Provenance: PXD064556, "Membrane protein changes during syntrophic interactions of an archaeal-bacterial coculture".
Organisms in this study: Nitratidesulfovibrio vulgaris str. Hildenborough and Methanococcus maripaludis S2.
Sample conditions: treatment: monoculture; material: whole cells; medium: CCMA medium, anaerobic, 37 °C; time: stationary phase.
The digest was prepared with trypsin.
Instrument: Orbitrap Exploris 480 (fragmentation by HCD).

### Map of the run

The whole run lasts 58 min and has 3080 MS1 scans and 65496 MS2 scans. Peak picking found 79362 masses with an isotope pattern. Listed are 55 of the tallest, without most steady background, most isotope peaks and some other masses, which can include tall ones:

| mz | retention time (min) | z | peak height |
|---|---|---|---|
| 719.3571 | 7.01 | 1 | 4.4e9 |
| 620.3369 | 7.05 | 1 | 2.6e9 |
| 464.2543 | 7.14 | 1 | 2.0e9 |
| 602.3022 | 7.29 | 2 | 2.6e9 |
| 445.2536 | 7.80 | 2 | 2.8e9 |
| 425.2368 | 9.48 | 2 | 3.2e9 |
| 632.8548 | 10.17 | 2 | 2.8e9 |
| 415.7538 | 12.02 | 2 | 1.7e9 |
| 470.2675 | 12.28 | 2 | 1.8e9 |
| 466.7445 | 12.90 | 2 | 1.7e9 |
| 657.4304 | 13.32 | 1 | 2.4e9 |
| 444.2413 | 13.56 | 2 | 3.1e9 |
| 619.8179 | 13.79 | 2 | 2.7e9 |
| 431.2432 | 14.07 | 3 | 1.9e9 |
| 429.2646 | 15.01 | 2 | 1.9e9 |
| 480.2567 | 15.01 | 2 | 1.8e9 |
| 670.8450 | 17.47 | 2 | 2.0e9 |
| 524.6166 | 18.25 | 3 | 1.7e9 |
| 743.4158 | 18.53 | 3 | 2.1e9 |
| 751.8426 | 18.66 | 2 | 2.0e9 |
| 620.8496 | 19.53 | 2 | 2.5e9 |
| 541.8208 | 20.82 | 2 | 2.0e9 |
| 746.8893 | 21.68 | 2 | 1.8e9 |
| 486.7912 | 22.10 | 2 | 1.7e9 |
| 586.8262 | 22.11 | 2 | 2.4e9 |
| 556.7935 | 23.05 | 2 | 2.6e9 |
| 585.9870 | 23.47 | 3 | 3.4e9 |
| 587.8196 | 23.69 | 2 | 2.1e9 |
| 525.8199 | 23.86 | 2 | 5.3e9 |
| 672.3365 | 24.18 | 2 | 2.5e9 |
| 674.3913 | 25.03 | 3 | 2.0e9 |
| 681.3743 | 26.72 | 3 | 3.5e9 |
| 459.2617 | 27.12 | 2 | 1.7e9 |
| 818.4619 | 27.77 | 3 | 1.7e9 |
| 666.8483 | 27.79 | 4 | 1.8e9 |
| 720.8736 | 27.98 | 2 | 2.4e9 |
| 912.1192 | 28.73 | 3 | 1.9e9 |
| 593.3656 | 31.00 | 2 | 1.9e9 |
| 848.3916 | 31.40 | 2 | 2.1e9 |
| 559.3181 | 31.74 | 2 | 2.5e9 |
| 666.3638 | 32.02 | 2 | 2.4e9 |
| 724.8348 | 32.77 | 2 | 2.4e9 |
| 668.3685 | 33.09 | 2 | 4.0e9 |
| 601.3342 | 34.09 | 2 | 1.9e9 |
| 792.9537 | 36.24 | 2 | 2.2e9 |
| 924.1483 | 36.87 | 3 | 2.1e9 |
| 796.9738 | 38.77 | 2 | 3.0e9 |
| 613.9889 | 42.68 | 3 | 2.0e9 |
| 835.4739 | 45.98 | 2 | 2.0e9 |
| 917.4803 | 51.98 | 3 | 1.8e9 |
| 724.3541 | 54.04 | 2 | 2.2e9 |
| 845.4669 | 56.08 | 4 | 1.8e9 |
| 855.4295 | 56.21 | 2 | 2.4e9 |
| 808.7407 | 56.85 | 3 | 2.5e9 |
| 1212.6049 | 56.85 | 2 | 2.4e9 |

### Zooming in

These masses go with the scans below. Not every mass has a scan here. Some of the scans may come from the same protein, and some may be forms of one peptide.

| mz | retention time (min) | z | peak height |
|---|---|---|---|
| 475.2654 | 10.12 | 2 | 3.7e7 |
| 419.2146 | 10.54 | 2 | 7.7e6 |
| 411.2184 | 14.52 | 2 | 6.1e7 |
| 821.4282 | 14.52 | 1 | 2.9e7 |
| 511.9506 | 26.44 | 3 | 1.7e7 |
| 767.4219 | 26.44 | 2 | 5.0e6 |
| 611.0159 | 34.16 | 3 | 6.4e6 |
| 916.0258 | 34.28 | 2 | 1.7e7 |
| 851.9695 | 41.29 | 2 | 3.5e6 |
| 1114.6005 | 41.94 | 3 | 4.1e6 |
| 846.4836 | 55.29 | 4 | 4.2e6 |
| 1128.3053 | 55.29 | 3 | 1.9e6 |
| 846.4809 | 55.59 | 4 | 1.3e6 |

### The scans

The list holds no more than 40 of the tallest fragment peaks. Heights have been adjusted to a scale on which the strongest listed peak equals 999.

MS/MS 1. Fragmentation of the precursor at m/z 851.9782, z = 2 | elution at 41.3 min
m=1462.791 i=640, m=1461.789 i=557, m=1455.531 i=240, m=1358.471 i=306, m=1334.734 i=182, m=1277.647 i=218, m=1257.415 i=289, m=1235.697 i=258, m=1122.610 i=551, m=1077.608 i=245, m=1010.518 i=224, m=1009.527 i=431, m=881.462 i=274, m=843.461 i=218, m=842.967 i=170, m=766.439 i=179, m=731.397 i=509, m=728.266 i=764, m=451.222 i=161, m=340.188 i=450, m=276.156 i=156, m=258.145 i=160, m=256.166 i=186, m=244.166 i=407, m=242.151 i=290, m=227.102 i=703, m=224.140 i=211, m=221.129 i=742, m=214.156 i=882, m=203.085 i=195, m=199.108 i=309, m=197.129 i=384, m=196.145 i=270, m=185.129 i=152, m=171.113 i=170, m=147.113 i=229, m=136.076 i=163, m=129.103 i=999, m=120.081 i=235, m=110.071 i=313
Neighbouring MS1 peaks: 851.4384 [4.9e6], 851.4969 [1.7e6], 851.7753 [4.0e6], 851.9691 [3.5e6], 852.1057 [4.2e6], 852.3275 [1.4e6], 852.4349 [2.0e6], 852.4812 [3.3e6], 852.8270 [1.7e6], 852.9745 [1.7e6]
Top candidate: QLPEILQDYTLIEK - probable, 90%
From: Conserved hypothetical archaeal protein (MMP1223, Q6LXX3)
Assigned peaks: 129.103: y1-H2O | 136.076: Y immonium | 147.113: y1 | 214.156: a2 | 224.140: b2-H2O | 242.151: b2 | 258.145: y2-H2O | 276.156: y2 | 340.188: internal LPE | 451.222: b4-NH3 | 731.397: y12^2 | 766.439: y6 | 842.967: prec-H2O^2 | 843.461: prec-NH3^2 | 881.462: y7 | 1009.527: y8 | 1122.610: y9 | 1235.697: y10 | 1461.789: y12 | 1462.791: y12 iso1

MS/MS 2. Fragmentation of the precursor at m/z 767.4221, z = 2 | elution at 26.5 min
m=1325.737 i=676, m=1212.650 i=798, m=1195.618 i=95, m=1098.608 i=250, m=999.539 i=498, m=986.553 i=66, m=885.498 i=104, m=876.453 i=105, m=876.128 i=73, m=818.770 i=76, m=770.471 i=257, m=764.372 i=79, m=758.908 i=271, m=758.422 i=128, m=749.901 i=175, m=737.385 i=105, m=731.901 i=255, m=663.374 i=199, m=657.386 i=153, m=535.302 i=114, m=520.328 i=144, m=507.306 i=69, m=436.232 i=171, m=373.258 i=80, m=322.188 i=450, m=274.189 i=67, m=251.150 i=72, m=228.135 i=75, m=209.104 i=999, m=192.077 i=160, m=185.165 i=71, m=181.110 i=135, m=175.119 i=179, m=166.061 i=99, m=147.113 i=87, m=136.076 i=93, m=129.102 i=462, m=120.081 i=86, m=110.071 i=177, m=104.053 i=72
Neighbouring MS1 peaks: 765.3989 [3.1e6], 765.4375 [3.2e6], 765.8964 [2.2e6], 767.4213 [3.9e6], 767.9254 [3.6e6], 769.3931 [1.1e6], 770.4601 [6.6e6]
Top candidate: AHLNVNDLHFVVR - secure, 99%
From: Conserved hypothetical archaeal protein (MMP1223, Q6LXX3)
Assigned peaks: 110.071: H immonium | 120.081: F immonium | 175.119: y1 | 181.110: a2 | 209.104: b2 | 228.135: internal LN | 251.150: internal HL | 274.189: y2 | 322.188: b3 | 373.258: y3 | 436.232: b4 | 507.306: a5 | 520.328: y4 | 535.302: b5 | 657.386: y5 | 663.374: y11^2 | 731.901: y12^2 | 758.422: prec-H2O^2 | 758.908: prec-NH3^2 | 764.372: b7 | 770.471: y6 | 885.498: y7 | 999.539: y8 | 1098.608: y9 | 1195.618: y10-NH3 | 1212.650: y10 | 1325.737: y11

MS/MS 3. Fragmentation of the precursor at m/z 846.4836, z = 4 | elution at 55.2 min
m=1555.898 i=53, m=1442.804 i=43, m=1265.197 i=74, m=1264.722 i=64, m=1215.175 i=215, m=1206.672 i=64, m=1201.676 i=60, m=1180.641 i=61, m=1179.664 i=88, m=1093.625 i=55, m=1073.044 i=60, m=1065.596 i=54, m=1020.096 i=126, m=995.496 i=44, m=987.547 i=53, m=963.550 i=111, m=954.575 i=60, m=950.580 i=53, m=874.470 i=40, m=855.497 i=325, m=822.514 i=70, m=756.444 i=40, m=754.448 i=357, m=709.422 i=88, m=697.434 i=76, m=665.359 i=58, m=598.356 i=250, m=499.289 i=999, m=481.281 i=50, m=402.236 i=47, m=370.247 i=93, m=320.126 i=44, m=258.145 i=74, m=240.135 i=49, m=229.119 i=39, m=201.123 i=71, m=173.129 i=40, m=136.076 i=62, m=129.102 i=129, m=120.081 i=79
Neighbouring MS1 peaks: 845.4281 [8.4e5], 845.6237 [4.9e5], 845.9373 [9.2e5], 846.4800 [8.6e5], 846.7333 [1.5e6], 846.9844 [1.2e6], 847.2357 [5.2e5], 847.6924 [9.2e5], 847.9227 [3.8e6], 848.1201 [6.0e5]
Top candidate: KQLPEILQDYTLIEKLIFDGAVTGVVPPTGK - secure, 99%
From: Conserved hypothetical archaeal protein (MMP1223, Q6LXX3)
Assigned peaks: 120.081: b2-H2O^2 | 129.102: y1-H2O | 136.076: Y immonium | 173.129: internal VT-CO | 201.123: internal VT | 240.135: b2-NH3 | 258.145: internal EK | 320.126: internal FDG | 370.247: b3 | 402.236: y4 | 481.281: y5-H2O | 499.289: y5 | 598.356: y6 | 665.359: b11^2 | 697.434: y7 | 709.422: b6 | 754.448: y8 | 822.514: b7 | 855.497: y9 | 950.580: b8 | 954.575: y10 | 963.550: b16^2 | 1020.096: b17^2 | 1065.596: b9 | 1093.625: b18^2 | 1179.664: b20^2 | 1180.641: y13-NH3 | 1206.672: b21-NH3^2 | 1215.175: b21^2 | 1264.722: b22^2 | 1442.804: b12 | 1555.898: b13

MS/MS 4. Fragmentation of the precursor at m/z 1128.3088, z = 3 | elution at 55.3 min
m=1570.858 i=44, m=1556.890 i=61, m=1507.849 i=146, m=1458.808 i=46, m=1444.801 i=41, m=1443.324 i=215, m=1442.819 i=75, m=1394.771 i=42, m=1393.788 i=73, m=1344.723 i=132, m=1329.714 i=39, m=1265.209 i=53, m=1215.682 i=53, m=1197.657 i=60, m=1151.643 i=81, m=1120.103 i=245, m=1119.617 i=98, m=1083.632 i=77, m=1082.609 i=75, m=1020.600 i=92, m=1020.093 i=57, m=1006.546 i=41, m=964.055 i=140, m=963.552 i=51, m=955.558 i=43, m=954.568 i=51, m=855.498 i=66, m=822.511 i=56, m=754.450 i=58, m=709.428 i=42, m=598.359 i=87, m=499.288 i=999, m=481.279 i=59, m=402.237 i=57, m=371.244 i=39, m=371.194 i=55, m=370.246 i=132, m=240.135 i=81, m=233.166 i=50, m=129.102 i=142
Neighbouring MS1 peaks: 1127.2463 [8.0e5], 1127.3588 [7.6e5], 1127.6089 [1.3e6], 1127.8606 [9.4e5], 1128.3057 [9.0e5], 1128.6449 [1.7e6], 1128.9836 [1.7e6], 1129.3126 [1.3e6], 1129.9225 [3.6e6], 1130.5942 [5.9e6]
The same neutral mass as scan 3, at another charge and at about the same time. Shared peaks include scan 3's b16^2, b17^2, y4, y5, y6, y8, y9 and y10.
Top candidate: KQLPEILQDYTLIEKLIFDGAVTGVVPPTGK - secure, 99%
From: Conserved hypothetical archaeal protein (MMP1223, Q6LXX3)
Assigned peaks: 129.102: y1-H2O | 240.135: b2-NH3 | 370.246: b3 | 402.237: y4 | 481.279: y5-H2O | 499.288: y5 | 598.359: y6 | 709.428: b6 | 754.450: y8 | 822.511: b7 | 855.498: y9 | 954.568: y10 | 963.552: b16^2 | 1020.093: b17^2 | 1020.600: b17^2 iso1 | 1197.657: y13 | 1329.714: b11 | 1344.723: y14 | 1442.819: b26^2 | 1443.324: b26^2 iso1 | 1458.808: y27^2

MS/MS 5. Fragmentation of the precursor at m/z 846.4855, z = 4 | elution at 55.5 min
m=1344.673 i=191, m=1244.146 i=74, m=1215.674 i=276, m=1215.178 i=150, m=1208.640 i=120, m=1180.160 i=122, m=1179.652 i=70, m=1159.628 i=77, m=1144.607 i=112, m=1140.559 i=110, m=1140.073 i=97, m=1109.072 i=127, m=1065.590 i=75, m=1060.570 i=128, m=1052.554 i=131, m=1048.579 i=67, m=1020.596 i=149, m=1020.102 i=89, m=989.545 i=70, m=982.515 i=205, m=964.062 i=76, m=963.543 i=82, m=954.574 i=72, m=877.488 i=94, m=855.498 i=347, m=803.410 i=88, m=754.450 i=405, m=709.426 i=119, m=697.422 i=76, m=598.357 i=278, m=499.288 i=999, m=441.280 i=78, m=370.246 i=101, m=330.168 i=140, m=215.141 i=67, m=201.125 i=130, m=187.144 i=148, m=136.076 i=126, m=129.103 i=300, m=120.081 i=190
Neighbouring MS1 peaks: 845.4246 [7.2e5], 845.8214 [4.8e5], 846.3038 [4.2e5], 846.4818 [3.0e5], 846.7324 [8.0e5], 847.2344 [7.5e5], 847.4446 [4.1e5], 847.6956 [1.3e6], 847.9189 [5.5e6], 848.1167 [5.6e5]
The same precursor as scan 3 and at about the same time. Recurring here: scan 3's b20^2, b21^2, y5, y6, y7, y8, y9 and y10.
Top candidate: KQLPEILQDYTLIEKLIFDGAVTGVVPPTGK - probable, 90%
From: Conserved hypothetical archaeal protein (MMP1223, Q6LXX3)
Assigned peaks: 120.081: b2-H2O^2 | 129.103: y1-H2O | 136.076: Y immonium | 187.144: internal TL-CO | 201.125: internal VT | 215.141: internal TL | 370.246: b3 | 499.288: y5 | 598.357: y6 | 697.422: y7 | 709.426: b6 | 754.450: y8 | 855.498: y9 | 954.574: y10 | 963.543: b16^2 | 1020.102: b17^2 | 1020.596: b17^2 iso1 | 1048.579: b9-NH3 | 1060.570: b29^3 | 1065.590: b9 | 1179.652: b20^2 | 1180.160: b20^2 iso1 | 1208.640: y23-NH3^2 | 1215.178: b21^2 | 1215.674: b21^2 iso1

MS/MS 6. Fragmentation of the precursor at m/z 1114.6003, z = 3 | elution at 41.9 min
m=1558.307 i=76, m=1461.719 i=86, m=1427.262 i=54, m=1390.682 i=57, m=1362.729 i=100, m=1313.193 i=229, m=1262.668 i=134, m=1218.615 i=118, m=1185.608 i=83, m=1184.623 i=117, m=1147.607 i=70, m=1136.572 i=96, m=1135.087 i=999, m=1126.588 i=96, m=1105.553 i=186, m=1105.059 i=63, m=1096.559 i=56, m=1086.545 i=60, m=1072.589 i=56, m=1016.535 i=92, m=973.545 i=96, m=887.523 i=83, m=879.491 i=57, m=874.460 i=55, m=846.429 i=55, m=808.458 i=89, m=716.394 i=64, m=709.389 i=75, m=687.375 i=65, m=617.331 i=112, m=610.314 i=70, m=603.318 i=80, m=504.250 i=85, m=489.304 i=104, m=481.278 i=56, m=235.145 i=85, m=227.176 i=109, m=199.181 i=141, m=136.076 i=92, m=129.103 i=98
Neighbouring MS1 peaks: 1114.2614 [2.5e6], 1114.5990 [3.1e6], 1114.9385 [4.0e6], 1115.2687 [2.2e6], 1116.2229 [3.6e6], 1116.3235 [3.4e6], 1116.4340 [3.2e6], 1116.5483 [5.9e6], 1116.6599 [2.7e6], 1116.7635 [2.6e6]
Top candidate: LIFDGAVTGVVPPTGKEVVANEMEGELVTAGLK via the M+1 peak - probable, 90%
From: Conserved hypothetical archaeal protein (MMP1223, Q6LXX3)
Assigned peaks: 129.103: y1-H2O | 199.181: a2 | 227.176: b2 | 481.278: internal PPTGK | 489.304: y5 | 610.314: internal PPTGKE | 617.331: b6 | 716.394: b7 | 874.460: b9 | 887.523: y9 | 973.545: b10 | 1072.589: b11 | 1086.545: y21^2 | 1126.588: y22-NH3^2 | 1135.087: y22^2 | 1147.607: y11 | 1184.623: y23^2 | 1218.615: b24-H2O^2 | 1262.668: y25^2 | 1313.193: y26^2 | 1362.729: y27^2 | 1390.682: y13 | 1461.719: y14

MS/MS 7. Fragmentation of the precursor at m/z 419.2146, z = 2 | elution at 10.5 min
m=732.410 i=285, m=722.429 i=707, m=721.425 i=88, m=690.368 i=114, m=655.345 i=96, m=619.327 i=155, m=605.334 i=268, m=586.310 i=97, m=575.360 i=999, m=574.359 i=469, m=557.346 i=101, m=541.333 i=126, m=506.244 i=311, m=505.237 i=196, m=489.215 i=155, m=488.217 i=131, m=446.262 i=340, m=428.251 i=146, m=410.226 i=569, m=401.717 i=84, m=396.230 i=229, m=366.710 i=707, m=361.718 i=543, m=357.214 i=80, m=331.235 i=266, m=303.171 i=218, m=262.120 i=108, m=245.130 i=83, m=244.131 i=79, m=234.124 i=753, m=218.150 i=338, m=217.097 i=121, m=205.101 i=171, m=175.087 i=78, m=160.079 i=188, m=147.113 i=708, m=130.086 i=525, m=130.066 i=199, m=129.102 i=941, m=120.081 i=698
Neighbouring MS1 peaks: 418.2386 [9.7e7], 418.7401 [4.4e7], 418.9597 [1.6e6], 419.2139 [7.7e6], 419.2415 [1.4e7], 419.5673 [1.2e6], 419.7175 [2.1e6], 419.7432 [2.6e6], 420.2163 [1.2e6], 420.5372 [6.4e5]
Top candidate: MTPIM(+15.99)TK - probable, 85%; alternatively something else - outside chance, 15%
From: Conserved hypothetical archaeal protein (MMP1223, Q6LXX3)
Assigned peaks: 129.102: y1-H2O | 130.086: y1-NH3 | 147.113: y1 | 205.101: a2 | 303.171: y5^2 | 541.333: y5-CH4SO | 605.334: y5
Probably co-isolated: NFKDIAK, 2+, precursor 418.24. Ions: 218.150: y2 | 262.120: b2 | 331.235: y3 | 446.262: y4 | 505.237: b4 | 574.359: y5 | 721.425: y6

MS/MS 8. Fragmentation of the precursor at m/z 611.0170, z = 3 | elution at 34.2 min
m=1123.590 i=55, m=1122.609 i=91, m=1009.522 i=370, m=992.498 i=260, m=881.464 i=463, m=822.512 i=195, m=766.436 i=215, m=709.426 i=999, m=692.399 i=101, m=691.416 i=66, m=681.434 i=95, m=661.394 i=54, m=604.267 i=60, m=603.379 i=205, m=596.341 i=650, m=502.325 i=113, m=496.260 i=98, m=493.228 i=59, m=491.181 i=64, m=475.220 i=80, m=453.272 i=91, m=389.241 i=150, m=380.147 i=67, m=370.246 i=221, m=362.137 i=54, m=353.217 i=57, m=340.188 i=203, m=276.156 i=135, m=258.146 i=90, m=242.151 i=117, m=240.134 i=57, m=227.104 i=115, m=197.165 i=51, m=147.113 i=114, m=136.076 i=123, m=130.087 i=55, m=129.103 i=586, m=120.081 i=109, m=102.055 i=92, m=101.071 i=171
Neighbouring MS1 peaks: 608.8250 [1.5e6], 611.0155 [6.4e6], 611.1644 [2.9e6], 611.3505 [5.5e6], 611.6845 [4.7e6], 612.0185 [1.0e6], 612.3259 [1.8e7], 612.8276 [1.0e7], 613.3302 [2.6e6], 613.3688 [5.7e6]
Compared with scan 1, this peptide measures about 128.09 Da heavier. Shared peaks include scan 1's y1, y2, y6, y7, y8 and y9. Moved by the same mass: that scan's b2 to 370.246 (b3 here).
Top candidate: KQLPEILQDYTLIEK - secure, 99%
From: Conserved hypothetical archaeal protein (MMP1223, Q6LXX3)
Assigned peaks: 101.071: Q immonium | 102.055: E immonium | 120.081: b2-H2O^2 | 129.103: y1-H2O | 130.087: y1-NH3 | 136.076: Y immonium | 147.113: y1 | 227.104: internal PE | 240.134: b2-NH3 | 242.151: internal QL | 258.146: y2-H2O | 276.156: y2 | 340.188: internal LPE | 353.217: b3-NH3 | 362.137: internal DYT-H2O | 370.246: b3 | 380.147: internal DYT | 389.241: y3 | 453.272: internal LPEI | 493.228: internal DYTL | 496.260: y8-H2O^2 | 502.325: y4 | 596.341: b5 | 603.379: y5 | 681.434: a6 | 691.416: b6-H2O | 692.399: b6-NH3 | 709.426: b6 | 766.436: y6 | 822.512: b7 | 881.464: y7 | 992.498: y8-NH3 | 1009.522: y8 | 1122.609: y9

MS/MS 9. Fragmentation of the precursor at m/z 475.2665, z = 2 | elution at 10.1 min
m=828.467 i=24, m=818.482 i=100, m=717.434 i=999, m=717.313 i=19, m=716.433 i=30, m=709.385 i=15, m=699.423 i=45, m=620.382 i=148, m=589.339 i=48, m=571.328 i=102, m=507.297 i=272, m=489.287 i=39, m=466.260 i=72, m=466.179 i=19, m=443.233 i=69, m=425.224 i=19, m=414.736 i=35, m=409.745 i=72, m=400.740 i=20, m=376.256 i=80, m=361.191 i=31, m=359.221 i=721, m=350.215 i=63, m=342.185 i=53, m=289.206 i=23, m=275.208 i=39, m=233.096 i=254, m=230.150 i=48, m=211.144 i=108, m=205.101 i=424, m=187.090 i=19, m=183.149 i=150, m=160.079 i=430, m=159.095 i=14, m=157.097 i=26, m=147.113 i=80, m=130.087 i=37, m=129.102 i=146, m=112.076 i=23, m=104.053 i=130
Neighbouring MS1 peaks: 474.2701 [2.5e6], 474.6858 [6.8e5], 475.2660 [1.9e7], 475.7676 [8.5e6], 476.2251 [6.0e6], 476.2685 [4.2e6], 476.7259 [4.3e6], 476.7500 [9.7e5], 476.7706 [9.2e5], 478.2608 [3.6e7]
Compared with scan 7, this peptide measures about 112.10 Da heavier. The peaks in common include scan 7's y1. Moved by the same mass, divided by the ion's charge: scan 7's y5 to 717.434 (y6 here), y5^2 to 359.221 (y6^2 here).
Top candidate: MTPIMTKK - secure, 99%
From: Conserved hypothetical archaeal protein (MMP1223, Q6LXX3)
Assigned peaks: 104.053: M immonium | 129.102: y1-H2O | 130.087: y1-NH3 | 147.113: y1 | 183.149: internal PI-CO | 205.101: a2 | 211.144: internal PI | 230.150: internal TK | 233.096: b2 | 275.208: y2 | 342.185: internal PIM | 350.215: y6-H2O^2 | 359.221: y6^2 | 361.191: internal MTK | 376.256: y3 | 400.740: y7-H2O^2 | 409.745: y7^2 | 425.224: b4-H2O | 443.233: b4 | 466.260: prec-H2O^2 | 489.287: y4-H2O | 507.297: y4 | 571.328: internal PIMTK | 620.382: y5 | 699.423: y6-H2O | 717.434: y6 | 818.482: y7

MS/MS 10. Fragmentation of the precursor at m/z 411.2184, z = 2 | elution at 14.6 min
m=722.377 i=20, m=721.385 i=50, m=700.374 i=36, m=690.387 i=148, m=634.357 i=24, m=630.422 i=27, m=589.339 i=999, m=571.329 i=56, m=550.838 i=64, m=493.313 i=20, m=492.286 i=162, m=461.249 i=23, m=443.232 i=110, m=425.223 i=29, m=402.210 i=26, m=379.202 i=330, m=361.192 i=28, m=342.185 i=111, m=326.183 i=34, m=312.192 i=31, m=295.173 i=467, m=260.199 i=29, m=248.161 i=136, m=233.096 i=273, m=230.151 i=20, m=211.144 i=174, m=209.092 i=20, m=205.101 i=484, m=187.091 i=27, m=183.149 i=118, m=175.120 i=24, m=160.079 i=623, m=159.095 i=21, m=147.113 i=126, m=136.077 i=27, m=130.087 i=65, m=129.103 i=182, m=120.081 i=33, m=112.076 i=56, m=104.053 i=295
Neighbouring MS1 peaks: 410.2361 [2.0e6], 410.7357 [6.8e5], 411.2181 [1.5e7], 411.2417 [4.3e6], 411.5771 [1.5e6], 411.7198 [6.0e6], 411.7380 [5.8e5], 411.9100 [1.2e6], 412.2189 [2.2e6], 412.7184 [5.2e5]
Compared with scan 7, this peptide measures about 15.99 Da lighter. Shared peaks include that scan's y1. Shifted by that mass, divided by the ion's charge: that scan's y5 to 589.339, y5^2 to 295.173.
Top candidate: MTPIMTK - secure, 99%
From: Conserved hypothetical archaeal protein (MMP1223, Q6LXX3)
Assigned peaks: 104.053: M immonium | 129.103: y1-H2O | 130.087: y1-NH3 | 147.113: y1 | 183.149: internal PI-CO | 205.101: a2 | 211.144: internal PI | 230.151: y2-H2O | 233.096: b2 | 248.161: y2 | 295.173: y5^2 | 312.192: internal TPI | 342.185: internal PIM | 361.192: y3-H2O | 379.202: y3 | 402.210: prec-H2O^2 | 425.223: b4-H2O | 443.232: b4 | 492.286: y4 | 571.329: y5-H2O | 589.339: y5 | 690.387: y6

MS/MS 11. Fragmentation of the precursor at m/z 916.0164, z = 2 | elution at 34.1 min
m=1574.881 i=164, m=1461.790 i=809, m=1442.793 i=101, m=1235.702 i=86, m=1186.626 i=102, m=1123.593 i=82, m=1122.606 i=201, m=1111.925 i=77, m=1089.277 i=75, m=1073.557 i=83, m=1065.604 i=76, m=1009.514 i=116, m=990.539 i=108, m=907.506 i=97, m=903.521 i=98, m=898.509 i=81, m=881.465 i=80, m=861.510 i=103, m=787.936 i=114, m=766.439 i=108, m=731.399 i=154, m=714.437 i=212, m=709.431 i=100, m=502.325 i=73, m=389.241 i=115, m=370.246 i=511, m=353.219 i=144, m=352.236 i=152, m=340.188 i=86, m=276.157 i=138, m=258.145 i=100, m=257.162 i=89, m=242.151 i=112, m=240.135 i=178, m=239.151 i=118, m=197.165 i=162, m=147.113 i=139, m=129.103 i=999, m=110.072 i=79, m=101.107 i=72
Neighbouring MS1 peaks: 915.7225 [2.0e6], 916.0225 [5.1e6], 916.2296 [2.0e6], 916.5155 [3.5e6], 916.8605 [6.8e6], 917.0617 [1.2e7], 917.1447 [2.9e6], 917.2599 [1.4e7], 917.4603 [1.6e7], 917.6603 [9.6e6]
Same neutral mass as scan 8, at another charge and at about the same time. Recurring here: that scan's b6, y1, y2, y3, y4, y6, y7 and y9.
Top candidate: KQLPEILQDYTLIEK - secure, 99%
From: Conserved hypothetical archaeal protein (MMP1223, Q6LXX3)
Assigned peaks: 101.107: a1 | 129.103: y1-H2O | 147.113: y1 | 239.151: b2-H2O | 240.135: b2-NH3 | 242.151: internal QL | 257.162: b2 | 258.145: y2-H2O | 276.157: y2 | 340.188: internal LPE | 352.236: b3-H2O | 353.219: b3-NH3 | 370.246: b3 | 389.241: y3 | 502.325: y4 | 709.431: b6 | 731.399: y12^2 | 766.439: y6 | 787.936: y13^2 | 881.465: y7 | 907.506: prec-NH3^2 | 1065.604: b9 | 1122.606: y9 | 1235.702: y10 | 1442.793: b12 | 1461.790: y12 | 1574.881: y13

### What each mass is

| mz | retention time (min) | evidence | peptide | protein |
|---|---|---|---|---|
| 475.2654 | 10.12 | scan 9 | MTPIMTKK | Conserved hypothetical archaeal protein (Q6LXX3) |
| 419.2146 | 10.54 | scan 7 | MTPIM(+15.99)TK | Conserved hypothetical archaeal protein (Q6LXX3) |
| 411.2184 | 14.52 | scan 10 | MTPIMTK | Conserved hypothetical archaeal protein (Q6LXX3) |
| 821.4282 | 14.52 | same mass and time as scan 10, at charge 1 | MTPIMTK | Conserved hypothetical archaeal protein (Q6LXX3) |
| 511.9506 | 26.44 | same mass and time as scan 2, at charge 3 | AHLNVNDLHFVVR | Conserved hypothetical archaeal protein (Q6LXX3) |
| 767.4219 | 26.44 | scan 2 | AHLNVNDLHFVVR | Conserved hypothetical archaeal protein (Q6LXX3) |
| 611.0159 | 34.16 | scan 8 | KQLPEILQDYTLIEK | Conserved hypothetical archaeal protein (Q6LXX3) |
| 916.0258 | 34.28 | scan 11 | KQLPEILQDYTLIEK | Conserved hypothetical archaeal protein (Q6LXX3) |
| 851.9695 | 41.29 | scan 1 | QLPEILQDYTLIEK | Conserved hypothetical archaeal protein (Q6LXX3) |
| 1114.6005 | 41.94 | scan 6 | LIFDGAVTGVVPPTGKEVVANEMEGELVTAGLK via the M+1 peak | Conserved hypothetical archaeal protein (Q6LXX3) |
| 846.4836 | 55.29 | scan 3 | KQLPEILQDYTLIEKLIFDGAVTGVVPPTGK | Conserved hypothetical archaeal protein (Q6LXX3) |
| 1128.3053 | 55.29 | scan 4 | KQLPEILQDYTLIEKLIFDGAVTGVVPPTGK | Conserved hypothetical archaeal protein (Q6LXX3) |
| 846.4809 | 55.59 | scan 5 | KQLPEILQDYTLIEKLIFDGAVTGVVPPTGK | Conserved hypothetical archaeal protein (Q6LXX3) |

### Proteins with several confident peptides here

- Scans 1, 2, 3, 4, 5, 6, 7, 8, 9, 10 and 11: 7 peptides of Conserved hypothetical archaeal protein (MMP1223, Q6LXX3). These scans cover residues 123-135 and 170-224 of its 492 residues.